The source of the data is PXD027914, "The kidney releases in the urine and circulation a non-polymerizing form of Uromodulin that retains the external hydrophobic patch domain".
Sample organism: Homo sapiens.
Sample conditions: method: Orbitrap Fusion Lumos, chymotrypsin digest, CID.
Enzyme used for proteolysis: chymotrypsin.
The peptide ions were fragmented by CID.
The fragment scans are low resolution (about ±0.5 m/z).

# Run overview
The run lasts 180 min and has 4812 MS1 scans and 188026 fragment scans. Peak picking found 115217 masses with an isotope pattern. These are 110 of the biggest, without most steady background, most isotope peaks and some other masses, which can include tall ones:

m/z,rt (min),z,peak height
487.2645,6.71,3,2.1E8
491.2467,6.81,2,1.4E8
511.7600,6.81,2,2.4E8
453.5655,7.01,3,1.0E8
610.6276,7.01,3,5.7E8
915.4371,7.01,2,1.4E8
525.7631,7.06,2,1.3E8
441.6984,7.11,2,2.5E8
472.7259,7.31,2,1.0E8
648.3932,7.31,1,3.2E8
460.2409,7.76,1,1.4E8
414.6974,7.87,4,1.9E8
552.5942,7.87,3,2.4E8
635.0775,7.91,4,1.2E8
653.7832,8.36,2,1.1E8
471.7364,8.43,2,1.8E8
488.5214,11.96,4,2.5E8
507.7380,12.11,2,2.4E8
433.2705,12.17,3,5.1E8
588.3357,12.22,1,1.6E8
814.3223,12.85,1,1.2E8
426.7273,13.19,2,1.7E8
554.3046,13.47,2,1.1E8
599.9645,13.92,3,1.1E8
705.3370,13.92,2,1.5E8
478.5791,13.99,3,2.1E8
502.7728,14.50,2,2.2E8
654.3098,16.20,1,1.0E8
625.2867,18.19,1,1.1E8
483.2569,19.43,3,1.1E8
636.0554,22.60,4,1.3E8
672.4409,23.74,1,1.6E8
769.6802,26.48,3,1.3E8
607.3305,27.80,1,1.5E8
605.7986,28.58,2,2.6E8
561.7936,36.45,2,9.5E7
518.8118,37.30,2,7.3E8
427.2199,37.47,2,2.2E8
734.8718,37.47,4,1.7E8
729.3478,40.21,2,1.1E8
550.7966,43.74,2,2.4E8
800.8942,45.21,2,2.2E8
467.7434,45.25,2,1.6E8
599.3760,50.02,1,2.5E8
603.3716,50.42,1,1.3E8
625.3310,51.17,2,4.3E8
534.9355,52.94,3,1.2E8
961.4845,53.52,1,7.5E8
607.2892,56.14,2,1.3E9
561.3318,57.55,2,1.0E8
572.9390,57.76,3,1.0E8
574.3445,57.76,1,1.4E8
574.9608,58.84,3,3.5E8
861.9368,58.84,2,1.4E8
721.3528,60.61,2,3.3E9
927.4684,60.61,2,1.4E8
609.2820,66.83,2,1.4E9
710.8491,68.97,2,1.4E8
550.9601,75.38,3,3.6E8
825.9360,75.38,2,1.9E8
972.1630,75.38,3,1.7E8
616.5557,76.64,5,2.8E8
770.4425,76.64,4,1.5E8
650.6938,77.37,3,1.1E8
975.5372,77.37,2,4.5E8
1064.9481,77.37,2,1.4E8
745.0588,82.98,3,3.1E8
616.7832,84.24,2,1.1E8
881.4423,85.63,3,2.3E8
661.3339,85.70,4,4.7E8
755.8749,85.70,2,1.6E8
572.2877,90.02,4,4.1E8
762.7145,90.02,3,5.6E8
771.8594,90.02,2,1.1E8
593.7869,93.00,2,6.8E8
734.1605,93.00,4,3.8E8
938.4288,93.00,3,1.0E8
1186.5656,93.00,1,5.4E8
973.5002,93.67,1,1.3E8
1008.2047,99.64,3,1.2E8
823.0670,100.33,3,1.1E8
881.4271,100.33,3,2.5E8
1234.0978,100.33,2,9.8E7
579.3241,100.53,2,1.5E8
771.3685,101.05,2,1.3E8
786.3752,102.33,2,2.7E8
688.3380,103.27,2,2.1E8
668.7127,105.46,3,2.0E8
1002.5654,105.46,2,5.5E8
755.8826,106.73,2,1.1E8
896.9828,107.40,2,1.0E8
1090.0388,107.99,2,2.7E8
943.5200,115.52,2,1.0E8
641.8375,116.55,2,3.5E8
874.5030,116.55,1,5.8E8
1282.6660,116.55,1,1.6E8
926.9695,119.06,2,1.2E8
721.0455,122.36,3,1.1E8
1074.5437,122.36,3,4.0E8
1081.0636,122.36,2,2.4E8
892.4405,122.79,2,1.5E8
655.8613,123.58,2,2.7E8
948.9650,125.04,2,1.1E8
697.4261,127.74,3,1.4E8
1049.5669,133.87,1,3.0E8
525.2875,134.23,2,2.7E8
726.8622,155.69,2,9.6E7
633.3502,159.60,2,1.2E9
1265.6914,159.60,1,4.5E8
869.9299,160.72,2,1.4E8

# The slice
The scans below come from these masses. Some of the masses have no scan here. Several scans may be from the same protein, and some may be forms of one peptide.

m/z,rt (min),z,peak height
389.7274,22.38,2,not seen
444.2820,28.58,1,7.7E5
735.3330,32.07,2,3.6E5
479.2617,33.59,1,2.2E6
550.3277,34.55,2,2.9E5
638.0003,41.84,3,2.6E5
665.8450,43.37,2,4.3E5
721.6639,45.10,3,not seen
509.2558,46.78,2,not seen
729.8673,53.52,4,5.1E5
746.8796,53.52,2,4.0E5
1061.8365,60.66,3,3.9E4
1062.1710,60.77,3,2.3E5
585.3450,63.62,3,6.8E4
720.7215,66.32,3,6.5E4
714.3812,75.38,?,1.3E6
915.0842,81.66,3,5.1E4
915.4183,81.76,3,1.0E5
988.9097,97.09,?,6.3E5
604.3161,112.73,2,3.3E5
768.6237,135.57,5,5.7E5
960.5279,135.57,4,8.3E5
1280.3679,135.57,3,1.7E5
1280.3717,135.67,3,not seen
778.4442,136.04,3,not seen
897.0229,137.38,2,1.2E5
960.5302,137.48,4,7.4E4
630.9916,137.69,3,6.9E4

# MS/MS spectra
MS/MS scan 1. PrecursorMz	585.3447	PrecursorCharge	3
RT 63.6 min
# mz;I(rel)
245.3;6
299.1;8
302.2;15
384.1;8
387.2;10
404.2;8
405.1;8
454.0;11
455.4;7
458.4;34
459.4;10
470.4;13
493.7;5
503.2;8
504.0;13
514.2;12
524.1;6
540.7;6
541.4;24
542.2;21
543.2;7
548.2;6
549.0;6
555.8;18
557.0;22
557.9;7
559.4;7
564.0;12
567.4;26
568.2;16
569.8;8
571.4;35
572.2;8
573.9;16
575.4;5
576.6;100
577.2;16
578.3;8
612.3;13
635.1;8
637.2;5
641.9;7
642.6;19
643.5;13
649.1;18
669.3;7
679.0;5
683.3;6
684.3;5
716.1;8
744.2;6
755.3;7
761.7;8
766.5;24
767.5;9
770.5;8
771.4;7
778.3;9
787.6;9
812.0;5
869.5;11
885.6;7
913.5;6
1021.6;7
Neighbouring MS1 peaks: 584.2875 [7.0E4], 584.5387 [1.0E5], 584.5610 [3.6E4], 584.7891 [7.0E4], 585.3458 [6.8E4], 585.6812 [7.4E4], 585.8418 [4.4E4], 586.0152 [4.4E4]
Peptide: AKVKVDEVGGEALGRLL
Confidence: near certain, 99%
Other contenders: -
From: Hemoglobin fetal subunit beta (P02081, Bos taurus) (or a close relative), a common contaminant
Assignments:
m/z 571.4: y5
m/z 458.4: y4
m/z 557.0: b11++
m/z 642.6: y6
m/z 649.1: b13++
m/z 869.5: b8
m/z 459.4: y4 13C
m/z 778.3: y15++
m/z 770.5: b7
m/z 299.1: b3
m/z 885.6: y9
m/z 245.3: y2
m/z 812.0: b16++

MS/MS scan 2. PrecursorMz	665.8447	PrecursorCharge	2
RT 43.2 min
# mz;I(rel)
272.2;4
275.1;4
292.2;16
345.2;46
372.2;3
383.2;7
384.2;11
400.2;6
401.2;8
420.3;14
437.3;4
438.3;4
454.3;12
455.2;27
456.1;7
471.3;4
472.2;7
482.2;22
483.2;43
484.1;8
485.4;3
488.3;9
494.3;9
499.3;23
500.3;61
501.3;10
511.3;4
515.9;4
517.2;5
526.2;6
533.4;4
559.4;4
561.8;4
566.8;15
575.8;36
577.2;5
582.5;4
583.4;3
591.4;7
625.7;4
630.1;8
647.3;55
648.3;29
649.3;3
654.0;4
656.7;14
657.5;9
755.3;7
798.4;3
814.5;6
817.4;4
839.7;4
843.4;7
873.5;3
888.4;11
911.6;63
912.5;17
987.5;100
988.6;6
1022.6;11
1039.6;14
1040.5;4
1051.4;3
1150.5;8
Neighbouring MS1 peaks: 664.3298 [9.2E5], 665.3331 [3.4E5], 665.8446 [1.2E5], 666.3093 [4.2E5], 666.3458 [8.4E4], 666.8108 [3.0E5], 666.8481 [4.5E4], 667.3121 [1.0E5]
Peptide: YQQPPGTAPKLM
Confidence: near certain, 99%
Other contenders: -
From: Immunoglobulin lambda variable 2-18 (IGLV2-18, A0A075B6J9)
Assignments:
m/z 911.6: y9
m/z 500.3: b4-NH3
m/z 499.3: b4-H2O
m/z 912.5: y9 13C
m/z 292.2: b2
m/z 420.3: b3
m/z 1039.6: y10
m/z 656.7: prec-H2O++
m/z 1022.6: y10-NH3
m/z 501.3: b4-NH3 13C
m/z 488.3: y4
m/z 755.3: b7-NH3
m/z 843.4: b8
m/z 814.5: y8
m/z 517.2: b4
m/z 559.4: y5
m/z 471.3: y4-NH3
m/z 275.1: b2-NH3
m/z 1051.4: b10-NH3

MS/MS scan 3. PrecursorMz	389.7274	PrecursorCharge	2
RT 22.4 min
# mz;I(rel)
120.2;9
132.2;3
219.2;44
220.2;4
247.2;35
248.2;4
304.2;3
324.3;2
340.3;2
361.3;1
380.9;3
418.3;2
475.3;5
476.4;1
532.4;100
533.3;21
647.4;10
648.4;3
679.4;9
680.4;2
Peptide: VFGGGTKL
Confidence: near certain, 99%
Other contenders: -
Assignments:
m/z 532.4: y6
m/z 219.2: a2
m/z 247.2: b2
m/z 533.3: y6 13C
m/z 647.4: b7
m/z 679.4: y7
m/z 120.2: imm F
m/z 475.3: y5
m/z 132.2: y1
m/z 304.2: b3
m/z 648.4: b7 13C
m/z 380.9: prec-H2O++
m/z 680.4: y7 13C
m/z 324.3: b7++
m/z 340.3: y7++
m/z 476.4: y5 13C

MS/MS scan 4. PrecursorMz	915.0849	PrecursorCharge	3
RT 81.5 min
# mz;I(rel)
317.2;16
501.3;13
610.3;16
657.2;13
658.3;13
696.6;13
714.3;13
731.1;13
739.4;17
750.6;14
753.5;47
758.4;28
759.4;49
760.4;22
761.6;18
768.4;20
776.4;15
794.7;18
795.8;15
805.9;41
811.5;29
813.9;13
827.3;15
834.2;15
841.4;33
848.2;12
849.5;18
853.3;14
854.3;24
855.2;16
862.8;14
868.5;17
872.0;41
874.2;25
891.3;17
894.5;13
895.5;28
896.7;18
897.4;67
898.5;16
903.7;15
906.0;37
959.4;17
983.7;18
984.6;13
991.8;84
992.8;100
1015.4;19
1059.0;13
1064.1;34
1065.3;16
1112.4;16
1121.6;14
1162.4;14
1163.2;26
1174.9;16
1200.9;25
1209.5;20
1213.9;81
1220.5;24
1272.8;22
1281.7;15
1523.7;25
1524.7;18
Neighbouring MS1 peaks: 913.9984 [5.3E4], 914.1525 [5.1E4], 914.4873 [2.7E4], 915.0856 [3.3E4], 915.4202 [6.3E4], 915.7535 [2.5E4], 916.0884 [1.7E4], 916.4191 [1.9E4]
Peptide: TQPPSVSGSPGQSVTISC[Carbamidomethyl]TGTSSDVGSY
Confidence: toss-up, 60%
Other contenders: -
From: Immunoglobulin lambda variable 2-18 (IGLV2-18, A0A075B6J9), if the peptide is right
Assignments:
m/z 753.5: b16-H2O++
m/z 805.9: b17++
m/z 872.0: y9
m/z 841.4: b9
m/z 1523.7: b16
m/z 854.3: y9-H2O
m/z 1220.5: y12
m/z 1272.8: b27-H2O++
m/z 1209.5: b25++
m/z 1015.4: b21++
m/z 1524.7: b16 13C
m/z 855.2: y9-H2O 13C
m/z 610.3: b6
m/z 1281.7: b27++
m/z 1059.0: b22++
m/z 714.3: y7

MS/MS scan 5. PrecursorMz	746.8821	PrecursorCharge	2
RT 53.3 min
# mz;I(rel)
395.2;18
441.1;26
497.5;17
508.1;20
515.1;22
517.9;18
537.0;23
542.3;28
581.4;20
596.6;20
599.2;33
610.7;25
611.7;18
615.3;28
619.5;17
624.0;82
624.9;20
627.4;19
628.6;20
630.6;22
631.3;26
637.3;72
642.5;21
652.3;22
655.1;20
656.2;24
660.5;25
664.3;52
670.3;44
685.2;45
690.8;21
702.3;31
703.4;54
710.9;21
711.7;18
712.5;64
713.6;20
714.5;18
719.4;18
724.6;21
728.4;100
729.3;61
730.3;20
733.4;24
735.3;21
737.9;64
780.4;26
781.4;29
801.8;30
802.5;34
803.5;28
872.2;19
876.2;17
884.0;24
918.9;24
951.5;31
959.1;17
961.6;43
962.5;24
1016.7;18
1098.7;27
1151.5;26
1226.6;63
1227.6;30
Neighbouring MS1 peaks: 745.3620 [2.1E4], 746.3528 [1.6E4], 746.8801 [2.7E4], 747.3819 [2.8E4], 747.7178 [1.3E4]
Peptide: LVEAEGIEQEKTF
Confidence: near certain, 99%
Other contenders: -
From: Pregnancy zone protein (PZP, P20742)
Assignments:
m/z 712.5: b7
m/z 737.9: prec-H2O++
m/z 1226.6: b11
m/z 664.3: b12++
m/z 599.2: b6
m/z 951.5: y8
m/z 1227.6: b11 13C
m/z 781.4: y6
m/z 542.3: b5
m/z 1098.7: b10
m/z 1151.5: y10
m/z 652.3: y5
m/z 581.4: b6-H2O
m/z 713.6: b7 13C
m/z 395.2: y3 or b4-H2O

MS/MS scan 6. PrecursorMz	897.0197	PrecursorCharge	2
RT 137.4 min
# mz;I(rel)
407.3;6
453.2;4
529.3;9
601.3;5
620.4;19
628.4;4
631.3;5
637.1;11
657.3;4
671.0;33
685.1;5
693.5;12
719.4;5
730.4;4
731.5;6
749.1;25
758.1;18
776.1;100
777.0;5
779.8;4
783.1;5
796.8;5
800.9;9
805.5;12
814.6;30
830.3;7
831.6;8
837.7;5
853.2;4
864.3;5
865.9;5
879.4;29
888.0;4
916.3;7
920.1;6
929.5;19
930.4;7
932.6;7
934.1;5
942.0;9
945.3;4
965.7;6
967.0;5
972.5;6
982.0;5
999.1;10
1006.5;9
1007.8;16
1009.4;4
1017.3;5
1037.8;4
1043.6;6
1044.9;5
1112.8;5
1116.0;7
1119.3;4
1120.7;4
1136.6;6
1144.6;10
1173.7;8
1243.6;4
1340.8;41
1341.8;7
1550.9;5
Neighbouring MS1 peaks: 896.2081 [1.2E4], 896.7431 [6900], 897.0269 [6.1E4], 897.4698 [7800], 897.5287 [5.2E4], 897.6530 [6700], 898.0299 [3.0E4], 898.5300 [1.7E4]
Peptide: EIPLPVTNPIVRNALF
Confidence: near certain, 99%
Other contenders: -
From: Pregnancy zone protein (PZP, P20742)
Assignments:
m/z 776.1: y14++
m/z 1340.8: y12
m/z 671.0: y12++
m/z 814.6: b15++ or y7-H2O
m/z 749.1: b14-H2O++
m/z 929.5: y8
m/z 620.4: y5
m/z 758.1: b14++
m/z 805.5: b15-H2O++
m/z 1144.6: y10
m/z 1173.7: b11
m/z 930.4: y8 13C
m/z 1341.8: y12 13C
m/z 1043.6: y9
m/z 864.3: b8
m/z 631.3: b6-H2O
m/z 1550.9: y14
m/z 719.4: y6
m/z 453.2: b4
m/z 888.0: prec-H2O++

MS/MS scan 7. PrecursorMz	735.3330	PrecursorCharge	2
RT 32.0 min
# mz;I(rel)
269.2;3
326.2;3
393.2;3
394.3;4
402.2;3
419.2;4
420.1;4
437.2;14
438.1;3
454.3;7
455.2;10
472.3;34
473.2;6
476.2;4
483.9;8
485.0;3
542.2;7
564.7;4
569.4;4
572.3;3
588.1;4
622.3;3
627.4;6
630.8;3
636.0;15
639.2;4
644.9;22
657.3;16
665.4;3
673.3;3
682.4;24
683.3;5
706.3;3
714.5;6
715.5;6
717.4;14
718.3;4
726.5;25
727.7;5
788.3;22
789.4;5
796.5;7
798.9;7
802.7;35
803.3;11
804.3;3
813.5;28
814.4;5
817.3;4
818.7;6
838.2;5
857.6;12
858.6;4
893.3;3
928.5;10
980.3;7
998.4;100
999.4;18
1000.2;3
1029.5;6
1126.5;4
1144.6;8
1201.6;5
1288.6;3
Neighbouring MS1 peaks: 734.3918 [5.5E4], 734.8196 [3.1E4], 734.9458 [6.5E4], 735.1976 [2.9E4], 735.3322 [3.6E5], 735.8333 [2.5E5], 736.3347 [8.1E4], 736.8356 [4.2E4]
Peptide: KNTQPIMN[Deamidated]TN[Deamidated]GSY
Confidence: near certain, 99%
Other contenders: -
Assignments:
m/z 998.4: y9
m/z 472.3: b4
m/z 813.5: b7
m/z 726.5: prec-H2O++
m/z 682.4: b6
m/z 644.9: b12++
m/z 788.3: y7
m/z 999.4: y9 13C
m/z 657.3: y6
m/z 928.5: b8
m/z 455.2: b4-NH3
m/z 1144.6: b10
m/z 542.2: y5
m/z 454.3: b4-H2O
m/z 1029.5: b9
m/z 473.2: b4 13C
m/z 789.4: y7 13C
m/z 683.3: b6 13C
m/z 814.4: b7 13C
m/z 1201.6: b11
m/z 639.2: y6-H2O
m/z 569.4: b5
m/z 269.2: y2
m/z 665.4: b6-NH3
m/z 1288.6: b12

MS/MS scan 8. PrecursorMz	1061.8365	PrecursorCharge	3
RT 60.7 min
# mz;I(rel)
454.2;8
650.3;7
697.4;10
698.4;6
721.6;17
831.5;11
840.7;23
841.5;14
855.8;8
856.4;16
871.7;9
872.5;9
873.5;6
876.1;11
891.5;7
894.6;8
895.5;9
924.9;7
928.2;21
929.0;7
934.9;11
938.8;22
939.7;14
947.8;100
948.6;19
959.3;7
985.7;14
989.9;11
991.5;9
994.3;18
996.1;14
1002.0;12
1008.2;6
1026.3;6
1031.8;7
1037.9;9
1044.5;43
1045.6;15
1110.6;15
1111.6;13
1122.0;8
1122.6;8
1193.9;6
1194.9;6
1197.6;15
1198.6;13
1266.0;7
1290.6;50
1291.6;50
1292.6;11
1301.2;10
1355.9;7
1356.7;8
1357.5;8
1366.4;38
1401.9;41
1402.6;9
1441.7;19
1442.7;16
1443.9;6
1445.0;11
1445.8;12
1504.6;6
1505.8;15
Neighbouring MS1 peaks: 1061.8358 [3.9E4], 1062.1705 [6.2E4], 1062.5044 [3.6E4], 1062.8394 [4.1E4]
Peptide: MLTQPHSVSESPGKTVTISC[Carbamidomethyl]TGSSGSIASNY
Confidence: very likely, 90%
Other contenders: -
From: Immunoglobulin lambda variable 6-57 (IGLV6-57, P01721)
Assignments:
m/z 947.8: b18++
m/z 1290.6: y13
m/z 1291.6: y13 13C
m/z 840.7: b16++
m/z 938.8: b18-H2O++
m/z 994.3: y20++
m/z 1110.6: b10
m/z 1197.6: b11
m/z 1198.6: b11 13C
m/z 1111.6: b10 13C
m/z 1445.0: b29++
m/z 831.5: b16-H2O++
m/z 934.9: b28+++
m/z 991.5: b19++
m/z 1037.9: y21++
m/z 1122.0: b21++
m/z 1356.7: b27-H2O++
m/z 894.6: b8
m/z 454.2: y4
m/z 1355.9: y27++
m/z 1504.6: y15
m/z 1193.9: b23++

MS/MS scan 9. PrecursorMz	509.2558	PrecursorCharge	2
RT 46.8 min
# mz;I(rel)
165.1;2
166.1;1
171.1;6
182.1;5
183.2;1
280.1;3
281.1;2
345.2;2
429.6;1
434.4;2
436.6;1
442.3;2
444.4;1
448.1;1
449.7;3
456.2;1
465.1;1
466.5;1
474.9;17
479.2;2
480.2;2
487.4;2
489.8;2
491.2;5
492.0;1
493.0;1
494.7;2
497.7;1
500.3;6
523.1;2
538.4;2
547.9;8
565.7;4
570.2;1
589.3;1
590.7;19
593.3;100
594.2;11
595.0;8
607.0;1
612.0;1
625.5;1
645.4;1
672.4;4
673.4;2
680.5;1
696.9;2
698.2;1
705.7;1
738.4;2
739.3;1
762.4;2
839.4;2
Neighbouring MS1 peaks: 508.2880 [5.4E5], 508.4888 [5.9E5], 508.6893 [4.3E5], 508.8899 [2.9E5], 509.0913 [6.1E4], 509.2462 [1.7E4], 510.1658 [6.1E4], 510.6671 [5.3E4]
Peptide: GVVGPQSITC[Carbamidomethyl]
Confidence: very likely, 90%
Other contenders: -
From: C4b-binding protein alpha chain (C4BPA, P04003)
Assignments:
m/z 500.3: prec-H2O++
m/z 280.1: y2
m/z 738.4: b8
m/z 739.3: b8 13C

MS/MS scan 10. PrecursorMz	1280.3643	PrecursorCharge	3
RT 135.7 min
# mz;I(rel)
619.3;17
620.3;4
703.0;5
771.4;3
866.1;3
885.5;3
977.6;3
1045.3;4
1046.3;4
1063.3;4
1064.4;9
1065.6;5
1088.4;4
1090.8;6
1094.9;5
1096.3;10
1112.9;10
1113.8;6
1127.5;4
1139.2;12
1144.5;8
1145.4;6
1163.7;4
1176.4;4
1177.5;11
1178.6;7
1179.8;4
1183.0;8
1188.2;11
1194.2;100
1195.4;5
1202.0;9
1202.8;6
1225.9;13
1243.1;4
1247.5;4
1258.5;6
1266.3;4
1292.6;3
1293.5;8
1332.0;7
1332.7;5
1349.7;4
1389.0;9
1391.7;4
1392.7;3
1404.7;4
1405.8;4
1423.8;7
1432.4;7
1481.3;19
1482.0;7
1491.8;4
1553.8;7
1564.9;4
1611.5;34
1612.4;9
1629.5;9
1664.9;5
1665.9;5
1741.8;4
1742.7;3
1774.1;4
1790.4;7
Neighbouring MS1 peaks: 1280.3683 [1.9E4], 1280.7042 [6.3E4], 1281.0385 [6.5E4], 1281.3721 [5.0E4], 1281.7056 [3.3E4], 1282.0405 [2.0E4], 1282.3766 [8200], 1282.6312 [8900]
Peptide: IFPPKPKDVLTITLTPKVTC[Carbamidomethyl]VVVDISKDDPEVQF
Confidence: very likely, 90%
Other contenders: -
Assignments:
m/z 619.3: y5
m/z 1177.5: y10
m/z 1064.4: y9
m/z 1293.5: y23-H2O++ or y23-NH3++
m/z 1178.6: y10 13C
m/z 1664.9: b15
m/z 1065.6: y9 13C
m/z 1665.9: b15 13C
m/z 1391.7: y12
m/z 620.3: y5 13C
m/z 1349.7: b12
m/z 1292.6: y11
m/z 977.6: y8
m/z 1392.7: y12 13C

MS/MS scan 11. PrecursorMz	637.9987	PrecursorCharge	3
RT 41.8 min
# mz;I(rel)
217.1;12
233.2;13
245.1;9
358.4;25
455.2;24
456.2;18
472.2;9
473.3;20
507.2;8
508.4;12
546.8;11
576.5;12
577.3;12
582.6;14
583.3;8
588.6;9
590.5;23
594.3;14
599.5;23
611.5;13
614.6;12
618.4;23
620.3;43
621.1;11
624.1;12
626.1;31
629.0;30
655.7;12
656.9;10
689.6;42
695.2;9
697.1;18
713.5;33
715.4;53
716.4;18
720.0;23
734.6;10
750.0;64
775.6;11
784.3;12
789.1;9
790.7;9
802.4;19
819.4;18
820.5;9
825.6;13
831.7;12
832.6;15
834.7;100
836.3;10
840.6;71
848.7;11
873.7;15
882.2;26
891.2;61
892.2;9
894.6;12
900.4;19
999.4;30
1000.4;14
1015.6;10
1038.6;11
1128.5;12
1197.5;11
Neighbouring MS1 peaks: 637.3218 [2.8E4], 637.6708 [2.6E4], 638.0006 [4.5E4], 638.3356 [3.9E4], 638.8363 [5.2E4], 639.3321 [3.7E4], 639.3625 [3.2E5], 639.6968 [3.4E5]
Relative to scan 8, the neutral mass is about 1271.51 Da lighter. Recurring here: that scan's b8, b11 and b16++. Moved by the same mass, divided by the ion's charge: that scan's y15 to 233.2 (y2 here), y20++ to 358.4 (y7++ here), y27++ to 720.0 (y14++ here).
Peptide: MLTQPHSVSESPGKTVTI
Confidence: near certain, 99%
Other contenders: -
From: Immunoglobulin lambda variable 6-57 (IGLV6-57, P01721)
Assignments:
m/z 834.7: y16++
m/z 840.6: b16++
m/z 891.2: y17++ or b17++
m/z 715.4: y7
m/z 358.4: y7++
m/z 599.5: b11++
m/z 720.0: y14++
m/z 618.4: y6
m/z 590.5: b11-H2O++
m/z 802.4: y8
m/z 716.4: y7 13C
m/z 233.2: y2
m/z 831.7: b16-H2O++
m/z 217.1: a2
m/z 894.6: b8
m/z 1197.5: b11
m/z 245.1: b2

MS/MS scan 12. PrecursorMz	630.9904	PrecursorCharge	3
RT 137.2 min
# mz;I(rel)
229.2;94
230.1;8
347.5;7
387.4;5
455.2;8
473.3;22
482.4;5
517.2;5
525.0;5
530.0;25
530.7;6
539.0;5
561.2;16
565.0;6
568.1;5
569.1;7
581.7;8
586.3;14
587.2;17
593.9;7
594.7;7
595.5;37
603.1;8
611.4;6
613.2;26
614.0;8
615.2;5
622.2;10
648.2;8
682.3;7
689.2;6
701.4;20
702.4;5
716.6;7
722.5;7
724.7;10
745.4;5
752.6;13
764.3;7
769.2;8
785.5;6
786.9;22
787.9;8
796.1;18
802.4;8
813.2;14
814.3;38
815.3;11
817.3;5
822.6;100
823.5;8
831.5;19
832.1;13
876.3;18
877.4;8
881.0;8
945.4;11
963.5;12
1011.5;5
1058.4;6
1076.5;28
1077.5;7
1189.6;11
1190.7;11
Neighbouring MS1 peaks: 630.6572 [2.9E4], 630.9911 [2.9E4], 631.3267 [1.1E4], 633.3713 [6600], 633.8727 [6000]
Peptide: SLAM[Oxidation]AASDISLLDAQSAPL picked at isotope +1
Confidence: near certain, 99%
Other contenders: -
From: Beta-lactoglobulin (LGB, P02754, Bos taurus), a common contaminant
Assignments:
m/z 822.6: b17-H2O++
m/z 229.2: y2
m/z 814.3: y8
m/z 595.5: b12++
m/z 1076.5: b11
m/z 473.3: b10-H2O++
m/z 786.9: b16-H2O++
m/z 701.4: y7
m/z 831.5: b17++
m/z 876.3: b9
m/z 796.1: b16++
m/z 561.2: b6
m/z 586.3: y6
m/z 752.6: b15++
m/z 963.5: b10
m/z 1189.6: b12
m/z 945.4: b10-H2O
m/z 815.3: y8 13C
m/z 648.2: b7
m/z 877.4: b9 13C
m/z 1077.5: b11 13C
m/z 702.4: y7 13C
m/z 482.4: b10++

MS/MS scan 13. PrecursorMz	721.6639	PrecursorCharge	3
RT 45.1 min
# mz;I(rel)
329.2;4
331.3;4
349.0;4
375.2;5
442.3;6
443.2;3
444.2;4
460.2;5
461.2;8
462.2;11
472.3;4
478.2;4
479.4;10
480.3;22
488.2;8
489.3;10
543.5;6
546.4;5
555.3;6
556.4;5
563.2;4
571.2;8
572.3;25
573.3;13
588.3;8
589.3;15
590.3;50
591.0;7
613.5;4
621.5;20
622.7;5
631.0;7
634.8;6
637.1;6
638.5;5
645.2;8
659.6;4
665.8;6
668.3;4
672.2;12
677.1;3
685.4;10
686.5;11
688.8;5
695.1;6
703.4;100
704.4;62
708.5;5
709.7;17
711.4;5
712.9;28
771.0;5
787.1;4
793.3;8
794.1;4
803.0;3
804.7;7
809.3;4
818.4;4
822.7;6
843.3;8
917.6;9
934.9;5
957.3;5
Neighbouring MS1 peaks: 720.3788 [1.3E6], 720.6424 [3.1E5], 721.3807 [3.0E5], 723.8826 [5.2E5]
Peptide: no peptide assigned

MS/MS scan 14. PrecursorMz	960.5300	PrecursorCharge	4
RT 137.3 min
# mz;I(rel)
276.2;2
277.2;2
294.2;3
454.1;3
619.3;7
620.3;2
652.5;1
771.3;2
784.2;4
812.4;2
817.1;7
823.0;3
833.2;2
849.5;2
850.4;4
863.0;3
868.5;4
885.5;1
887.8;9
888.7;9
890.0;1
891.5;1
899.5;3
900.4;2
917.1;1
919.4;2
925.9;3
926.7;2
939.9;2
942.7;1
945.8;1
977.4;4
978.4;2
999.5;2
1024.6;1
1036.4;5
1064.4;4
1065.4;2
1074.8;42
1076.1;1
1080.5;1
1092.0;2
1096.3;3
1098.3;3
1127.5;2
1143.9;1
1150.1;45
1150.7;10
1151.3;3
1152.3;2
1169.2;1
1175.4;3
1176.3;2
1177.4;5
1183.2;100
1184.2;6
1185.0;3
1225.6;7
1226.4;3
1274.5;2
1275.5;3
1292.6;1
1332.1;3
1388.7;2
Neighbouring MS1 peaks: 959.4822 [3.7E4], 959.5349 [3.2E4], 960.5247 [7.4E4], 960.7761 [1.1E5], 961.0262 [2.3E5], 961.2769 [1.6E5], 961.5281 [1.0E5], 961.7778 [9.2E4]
The same neutral mass as scan 10, in a different charge state, but 2 min later. Recurring here: scan 10's y5, y8 and y9.
Peptide: IFPPKPKDVLTITLTPKVTC[Carbamidomethyl]VVVDISKDDPEVQF
Confidence: very likely, 90%
Other contenders: -
Assignments:
m/z 1150.1: b31+++
m/z 619.3: y5
m/z 977.4: y8
m/z 1064.4: y9
m/z 1175.4: b21++
m/z 294.2: y2
m/z 1332.1: b24++
m/z 1275.5: y11-NH3
m/z 849.5: y7
m/z 620.3: y5 13C
m/z 1065.4: y9 13C
m/z 978.4: y8 13C

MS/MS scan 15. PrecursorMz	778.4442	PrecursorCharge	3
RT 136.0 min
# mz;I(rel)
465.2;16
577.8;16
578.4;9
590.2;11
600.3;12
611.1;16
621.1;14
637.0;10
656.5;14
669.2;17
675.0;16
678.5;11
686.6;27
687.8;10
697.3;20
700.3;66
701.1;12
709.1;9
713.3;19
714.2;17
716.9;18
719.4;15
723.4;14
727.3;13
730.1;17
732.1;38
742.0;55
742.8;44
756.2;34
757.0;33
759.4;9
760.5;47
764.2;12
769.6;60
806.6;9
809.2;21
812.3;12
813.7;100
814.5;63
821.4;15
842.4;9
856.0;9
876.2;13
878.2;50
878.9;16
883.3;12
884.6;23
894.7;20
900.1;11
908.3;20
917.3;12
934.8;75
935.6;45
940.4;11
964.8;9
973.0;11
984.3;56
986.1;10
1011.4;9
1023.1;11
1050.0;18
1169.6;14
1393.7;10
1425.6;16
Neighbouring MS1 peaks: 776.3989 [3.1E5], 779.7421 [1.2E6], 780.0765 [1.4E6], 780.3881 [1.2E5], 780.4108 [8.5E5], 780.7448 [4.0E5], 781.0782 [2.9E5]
Peptide: SFMVLQDIPVGDLKPAIVKVY picked at isotope +1
Confidence: very likely, 90%
Other contenders: -
From: Pregnancy zone protein (PZP, P20742)
Assignments:
m/z 813.7: y15++
m/z 934.8: y17++
m/z 700.3: y13++ or y19+++
m/z 984.3: y18++
m/z 878.2: y16++
m/z 1050.0: y19++
m/z 465.2: b4
m/z 821.4: b7
m/z 1169.6: b11-H2O
m/z 578.4: b5

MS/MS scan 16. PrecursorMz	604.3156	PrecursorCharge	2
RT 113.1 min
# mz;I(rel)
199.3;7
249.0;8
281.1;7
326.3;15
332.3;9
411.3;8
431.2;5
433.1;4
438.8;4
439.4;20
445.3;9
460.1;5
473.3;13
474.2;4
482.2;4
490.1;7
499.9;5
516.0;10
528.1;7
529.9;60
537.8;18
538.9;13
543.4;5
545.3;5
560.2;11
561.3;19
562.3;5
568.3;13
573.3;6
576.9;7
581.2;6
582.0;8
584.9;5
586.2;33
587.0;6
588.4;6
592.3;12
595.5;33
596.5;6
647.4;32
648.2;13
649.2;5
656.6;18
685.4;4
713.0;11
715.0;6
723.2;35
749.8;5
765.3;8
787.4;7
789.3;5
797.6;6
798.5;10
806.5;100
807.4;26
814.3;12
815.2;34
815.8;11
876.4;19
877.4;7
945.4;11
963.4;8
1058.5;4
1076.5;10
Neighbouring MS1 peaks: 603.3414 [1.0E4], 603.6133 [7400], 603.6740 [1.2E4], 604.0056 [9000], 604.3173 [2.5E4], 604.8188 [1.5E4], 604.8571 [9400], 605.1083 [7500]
Peptide: SLAM[Oxidation]AASDISLL
Confidence: near certain, 99%
Other contenders: -
From: Beta-lactoglobulin (LGB, P02754, Bos taurus), a common contaminant
Assignments:
m/z 595.5: prec-H2O++
m/z 647.4: y6
m/z 561.3: b6
m/z 876.4: b9
m/z 945.4: b10-H2O
m/z 560.2: y5
m/z 1076.5: b11
m/z 332.3: y3
m/z 445.3: y4
m/z 963.4: b10
m/z 877.4: b9 13C
m/z 490.1: b5
m/z 562.3: b6 13C
m/z 789.3: y8
m/z 1058.5: b11-H2O

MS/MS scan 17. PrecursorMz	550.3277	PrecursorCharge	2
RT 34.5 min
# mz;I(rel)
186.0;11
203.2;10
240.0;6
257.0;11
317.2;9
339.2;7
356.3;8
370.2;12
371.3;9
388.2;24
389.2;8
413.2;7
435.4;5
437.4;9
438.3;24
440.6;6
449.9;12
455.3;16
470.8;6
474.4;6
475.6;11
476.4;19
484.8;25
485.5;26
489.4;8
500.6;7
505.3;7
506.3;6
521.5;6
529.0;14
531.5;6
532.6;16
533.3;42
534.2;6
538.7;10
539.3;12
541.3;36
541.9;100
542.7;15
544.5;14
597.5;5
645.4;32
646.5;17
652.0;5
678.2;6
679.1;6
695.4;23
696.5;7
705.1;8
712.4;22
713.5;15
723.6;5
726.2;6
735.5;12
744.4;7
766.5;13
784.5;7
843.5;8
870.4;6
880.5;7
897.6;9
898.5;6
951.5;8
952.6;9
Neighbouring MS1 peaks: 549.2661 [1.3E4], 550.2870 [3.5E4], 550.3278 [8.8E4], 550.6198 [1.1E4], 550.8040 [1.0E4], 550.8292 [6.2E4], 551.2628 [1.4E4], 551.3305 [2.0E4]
Peptide: QKVVTGVANAL
Confidence: near certain, 99%
Other contenders: -
From: Hemoglobin fetal subunit beta (P02081, Bos taurus) (or a close relative), a common contaminant
Assignments:
m/z 541.3: prec-H2O++
m/z 645.4: y7
m/z 484.8: b10++
m/z 438.3: b4-NH3
m/z 388.2: y4
m/z 695.4: b7-NH3
m/z 712.4: b7
m/z 646.5: y7 13C
m/z 455.3: b4
m/z 766.5: b8-NH3
m/z 539.3: b5-NH3
m/z 370.2: y4-H2O
m/z 257.0: b2
m/z 203.2: y2
m/z 897.6: b9
m/z 317.2: y3
m/z 437.4: b4-H2O
m/z 951.5: b10-NH3
m/z 843.5: y9
m/z 356.3: b3
m/z 389.2: y4 13C
m/z 880.5: b9-NH3
m/z 744.4: y8
m/z 339.2: b3-NH3
m/z 696.5: b7-NH3 13C
m/z 240.0: b2-NH3
m/z 898.5: b9 13C

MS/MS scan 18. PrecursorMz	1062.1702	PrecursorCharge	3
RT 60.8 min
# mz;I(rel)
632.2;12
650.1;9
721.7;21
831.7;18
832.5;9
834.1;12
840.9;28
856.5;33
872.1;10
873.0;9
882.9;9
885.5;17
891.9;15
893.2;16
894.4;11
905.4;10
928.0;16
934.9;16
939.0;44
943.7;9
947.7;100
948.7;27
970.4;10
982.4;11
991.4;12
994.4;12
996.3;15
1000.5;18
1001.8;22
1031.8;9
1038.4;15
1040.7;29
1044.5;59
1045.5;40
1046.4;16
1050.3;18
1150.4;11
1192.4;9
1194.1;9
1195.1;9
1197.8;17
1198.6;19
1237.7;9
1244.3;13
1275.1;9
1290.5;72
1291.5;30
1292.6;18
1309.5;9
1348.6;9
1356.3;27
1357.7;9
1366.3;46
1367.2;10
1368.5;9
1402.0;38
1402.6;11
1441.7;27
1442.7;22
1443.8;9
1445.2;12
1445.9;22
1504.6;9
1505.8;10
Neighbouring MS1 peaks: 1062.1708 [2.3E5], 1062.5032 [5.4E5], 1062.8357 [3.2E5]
Against scan 8, the neutral mass is about 1.00 Da heavier. Shared peaks include that scan's b16++, b23++, b29++, y13, y15 and y20++.
Peptide: MLTQ[Deamidated]PHSVSESPGKTVTISC[Carbamidomethyl]TGSSGSIASNY
Confidence: toss-up, 60%
Other contenders: -
From: Immunoglobulin lambda variable 6-57 (IGLV6-57, P01721), if the peptide is right
Assignments:
m/z 1290.5: y13
m/z 1366.3: b27++
m/z 939.0: b18-H2O++
m/z 1402.0: b28++
m/z 1291.5: y13 13C
m/z 840.9: b16++
m/z 1198.6: b11
m/z 885.5: y9
m/z 1445.2: b29++
m/z 994.4: y20++
m/z 982.4: b9
m/z 1505.8: y15 13C
m/z 1504.6: y15
m/z 1237.7: b24++
m/z 1194.1: b23++

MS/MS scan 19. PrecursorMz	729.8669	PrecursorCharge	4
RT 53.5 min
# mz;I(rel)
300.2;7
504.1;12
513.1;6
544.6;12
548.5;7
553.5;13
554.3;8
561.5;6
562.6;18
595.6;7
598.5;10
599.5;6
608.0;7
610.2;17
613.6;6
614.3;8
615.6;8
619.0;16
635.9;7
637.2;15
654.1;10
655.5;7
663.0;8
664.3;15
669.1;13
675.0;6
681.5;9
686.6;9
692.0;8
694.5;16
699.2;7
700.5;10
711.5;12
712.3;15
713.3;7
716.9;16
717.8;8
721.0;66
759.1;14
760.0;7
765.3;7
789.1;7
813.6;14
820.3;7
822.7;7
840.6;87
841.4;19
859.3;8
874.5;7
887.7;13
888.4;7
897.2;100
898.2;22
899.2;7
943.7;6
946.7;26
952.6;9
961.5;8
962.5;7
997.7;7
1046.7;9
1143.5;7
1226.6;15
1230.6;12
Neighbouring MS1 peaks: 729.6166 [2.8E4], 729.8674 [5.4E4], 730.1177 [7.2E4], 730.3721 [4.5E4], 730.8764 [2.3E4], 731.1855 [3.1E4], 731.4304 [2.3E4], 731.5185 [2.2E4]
Peptide: QQRPGSAPTTVIYEDNQRPSGVPDRF picked at isotope +1
Confidence: very likely, 85%
Other contenders: -
From: Immunoglobulin lambda variable 6-57 (IGLV6-57, P01721)
Assignments:
m/z 897.2: y15++
m/z 840.6: y14++
m/z 946.7: y16++
m/z 562.6: b11++
m/z 619.0: b12++
m/z 694.5: y12++
m/z 637.2: b6-NH3 or y11++
m/z 759.1: y13++
m/z 813.6: b15-H2O++
m/z 598.5: y15+++
m/z 700.5: b13++
m/z 681.5: b18+++
m/z 874.5: y8
m/z 943.7: b17++

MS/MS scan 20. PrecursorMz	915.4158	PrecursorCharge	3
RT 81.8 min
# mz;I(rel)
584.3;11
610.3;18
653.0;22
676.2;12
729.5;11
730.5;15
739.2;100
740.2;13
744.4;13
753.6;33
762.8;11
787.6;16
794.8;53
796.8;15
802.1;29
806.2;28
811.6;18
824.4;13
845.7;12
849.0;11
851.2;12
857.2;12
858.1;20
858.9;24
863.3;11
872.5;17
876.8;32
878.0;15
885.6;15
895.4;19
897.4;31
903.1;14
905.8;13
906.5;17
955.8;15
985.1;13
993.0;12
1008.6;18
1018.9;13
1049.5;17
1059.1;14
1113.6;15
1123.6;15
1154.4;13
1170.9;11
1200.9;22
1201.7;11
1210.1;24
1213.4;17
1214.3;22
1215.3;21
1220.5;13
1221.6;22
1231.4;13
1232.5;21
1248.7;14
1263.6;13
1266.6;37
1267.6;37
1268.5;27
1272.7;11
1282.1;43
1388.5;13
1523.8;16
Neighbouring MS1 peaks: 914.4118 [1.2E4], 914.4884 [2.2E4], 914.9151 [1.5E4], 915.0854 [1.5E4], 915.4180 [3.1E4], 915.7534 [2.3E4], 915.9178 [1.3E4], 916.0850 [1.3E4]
Peptide: TQPPSVSGSPGQSVTISC[Carbamidomethyl]TGTSSDVGSY picked at isotope +1
Confidence: toss-up, 55%
Other contenders: TQPPSVSGSPGQ[Deamidated]SVTISC[Carbamidomethyl]TGTSSDVGSY - long shot, 5%
Deamidation and a 13C precursor both add about 1 Da.
From: Immunoglobulin lambda variable 2-18 (IGLV2-18, A0A075B6J9), if the peptide is right
Assignments (best match):
m/z 753.6: b16-H2O++
m/z 876.8: b18-H2O++
m/z 806.2: b17++
m/z 610.3: b6
m/z 872.5: y9
m/z 1523.8: b16
m/z 1123.6: b12
m/z 1059.1: b22++
m/z 1220.5: y12
m/z 824.4: b9-NH3
m/z 1272.7: b27-H2O++

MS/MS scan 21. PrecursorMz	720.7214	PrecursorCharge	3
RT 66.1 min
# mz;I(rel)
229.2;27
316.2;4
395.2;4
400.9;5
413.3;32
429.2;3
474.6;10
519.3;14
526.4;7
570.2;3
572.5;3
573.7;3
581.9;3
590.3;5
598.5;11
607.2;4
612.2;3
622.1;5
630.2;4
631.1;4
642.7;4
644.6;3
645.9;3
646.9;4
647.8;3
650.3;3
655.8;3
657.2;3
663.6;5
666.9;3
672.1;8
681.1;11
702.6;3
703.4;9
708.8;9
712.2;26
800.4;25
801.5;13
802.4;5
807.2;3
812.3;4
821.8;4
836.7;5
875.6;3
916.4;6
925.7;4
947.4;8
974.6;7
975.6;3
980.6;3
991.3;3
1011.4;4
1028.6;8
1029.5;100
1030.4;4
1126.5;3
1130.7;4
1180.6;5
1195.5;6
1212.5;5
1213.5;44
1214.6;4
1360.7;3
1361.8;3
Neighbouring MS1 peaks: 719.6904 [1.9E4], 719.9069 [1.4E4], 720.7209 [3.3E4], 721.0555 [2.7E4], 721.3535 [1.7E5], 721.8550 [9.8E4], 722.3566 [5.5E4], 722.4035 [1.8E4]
Peptide: EAEQVEITVGRFRGQ[Deamidated]KPTL picked at isotope +1
Confidence: toss-up, 45%
Other contenders: RRQEKLEVSSM[Oxidation]KLQDSPL - long shot, 25%; EAEQ[Deamidated]VEITVGRFRGQKPTL picked at isotope +1 - long shot, 5%
From: Epiplakin (EPPK1, P58107), if the peptide is right
Assignments (best match):
m/z 800.4: y7
m/z 801.5: y7 13C
m/z 681.1: y12++
m/z 474.6: y8++
m/z 947.4: y8
m/z 1212.5: b11
m/z 570.2: y5-NH3
m/z 1360.7: y12

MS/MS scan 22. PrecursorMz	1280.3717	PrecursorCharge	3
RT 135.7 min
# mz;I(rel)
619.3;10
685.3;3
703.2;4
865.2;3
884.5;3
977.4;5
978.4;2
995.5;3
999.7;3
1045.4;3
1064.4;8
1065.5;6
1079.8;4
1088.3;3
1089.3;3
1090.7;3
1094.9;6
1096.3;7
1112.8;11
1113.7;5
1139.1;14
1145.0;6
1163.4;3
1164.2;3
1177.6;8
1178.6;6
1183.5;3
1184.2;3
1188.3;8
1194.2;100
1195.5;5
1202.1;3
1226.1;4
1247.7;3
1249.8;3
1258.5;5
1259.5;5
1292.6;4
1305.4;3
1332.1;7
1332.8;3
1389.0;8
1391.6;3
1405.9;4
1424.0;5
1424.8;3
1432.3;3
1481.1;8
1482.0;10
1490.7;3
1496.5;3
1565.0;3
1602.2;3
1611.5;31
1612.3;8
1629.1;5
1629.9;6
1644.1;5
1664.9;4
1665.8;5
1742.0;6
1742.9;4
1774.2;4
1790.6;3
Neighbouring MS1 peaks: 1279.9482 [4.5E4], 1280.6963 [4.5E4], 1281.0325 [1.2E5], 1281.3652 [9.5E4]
The same neutral mass as scan 14, at another charge, but 2 min earlier. Recurring here: that scan's y5, y8 and y9.
Peptide: IFPPKPKDVLTITLTPKVTC[Carbamidomethyl]VVVDISKDDPEVQF
Confidence: very likely, 90%
Other contenders: -
Assignments:
m/z 619.3: y5
m/z 1064.4: y9
m/z 1177.6: y10
m/z 1178.6: y10 13C
m/z 1065.5: y9 13C
m/z 977.4: y8
m/z 1665.8: b15 13C
m/z 1629.1: y29++
m/z 1664.9: b15
m/z 1292.6: y11
m/z 1391.6: y12
m/z 1088.3: y19++
m/z 1332.8: b12-NH3
m/z 1490.7: y13
m/z 978.4: y8 13C

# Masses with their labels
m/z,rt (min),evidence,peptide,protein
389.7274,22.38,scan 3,VFGGGTKL,-
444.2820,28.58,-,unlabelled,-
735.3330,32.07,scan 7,KNTQPIMN[Deamidated]TN[Deamidated]GSY,-
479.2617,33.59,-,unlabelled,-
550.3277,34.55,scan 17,QKVVTGVANAL,"Hemoglobin fetal subunit beta (P02081) of Bos taurus (or a close relative), a contaminant"
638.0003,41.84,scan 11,MLTQPHSVSESPGKTVTI,IGLV6-57
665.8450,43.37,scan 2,YQQPPGTAPKLM,IGLV2-18
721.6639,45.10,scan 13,unlabelled,-
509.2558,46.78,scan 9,GVVGPQSITC[Carbamidomethyl],C4BPA
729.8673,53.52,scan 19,QQRPGSAPTTVIYEDNQRPSGVPDRF picked at isotope +1,IGLV6-57
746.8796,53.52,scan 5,LVEAEGIEQEKTF,PZP
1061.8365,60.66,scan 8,MLTQPHSVSESPGKTVTISC[Carbamidomethyl]TGSSGSIASNY,IGLV6-57
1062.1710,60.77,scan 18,MLTQ[Deamidated]PHSVSESPGKTVTISC[Carbamidomethyl]TGSSGSIASNY (uncertain),"IGLV6-57, if the peptide is right"
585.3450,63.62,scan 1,AKVKVDEVGGEALGRLL,"Hemoglobin fetal subunit beta (P02081) of Bos taurus (or a close relative), a contaminant"
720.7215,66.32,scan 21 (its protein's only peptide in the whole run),EAEQVEITVGRFRGQ[Deamidated]KPTL picked at isotope +1 (only a guess),"EPPK1, if the peptide is right (rests on one peptide)"
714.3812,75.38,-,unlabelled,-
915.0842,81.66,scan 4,TQPPSVSGSPGQSVTISC[Carbamidomethyl]TGTSSDVGSY (uncertain),"IGLV2-18, if the peptide is right"
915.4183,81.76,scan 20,TQPPSVSGSPGQSVTISC[Carbamidomethyl]TGTSSDVGSY picked at isotope +1 (uncertain),"IGLV2-18, if the peptide is right"
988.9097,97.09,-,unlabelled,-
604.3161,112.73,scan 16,SLAM[Oxidation]AASDISLL,"LGB of Bos taurus, a contaminant"
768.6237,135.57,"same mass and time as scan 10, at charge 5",IFPPKPKDVLTITLTPKVTC[Carbamidomethyl]VVVDISKDDPEVQF,-
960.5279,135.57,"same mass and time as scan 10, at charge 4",IFPPKPKDVLTITLTPKVTC[Carbamidomethyl]VVVDISKDDPEVQF,-
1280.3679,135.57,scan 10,IFPPKPKDVLTITLTPKVTC[Carbamidomethyl]VVVDISKDDPEVQF,-
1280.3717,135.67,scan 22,IFPPKPKDVLTITLTPKVTC[Carbamidomethyl]VVVDISKDDPEVQF,-
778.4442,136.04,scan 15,SFMVLQDIPVGDLKPAIVKVY picked at isotope +1,PZP
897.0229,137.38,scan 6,EIPLPVTNPIVRNALF,PZP
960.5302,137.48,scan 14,IFPPKPKDVLTITLTPKVTC[Carbamidomethyl]VVVDISKDDPEVQF,-
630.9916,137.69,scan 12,SLAM[Oxidation]AASDISLLDAQSAPL picked at isotope +1,"LGB of Bos taurus, a contaminant"

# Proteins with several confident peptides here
- Scans 1 and 17: 2 peptides of Hemoglobin fetal subunit beta (P02081, Bos taurus), a common contaminant. These scans cover residues 15-31 and 130-140 of its 145 residues.
- Scans 5, 6 and 15: 3 peptides of Pregnancy zone protein (PZP, P20742). These scans cover residues 910-922, 1117-1132 and 1436-1456 of its 1482 residues.
- Scans 8, 11 and 19: 3 peptides of Immunoglobulin lambda variable 6-57 (IGLV6-57, P01721). These scans cover residues 22-52 and 57-82 of its 117 residues. Scan 18 may belong here too.
- Scans 12 and 16: 2 peptides of Beta-lactoglobulin (LGB, P02754, Bos taurus), a common contaminant. These scans cover residues 37-55 of its 178 residues.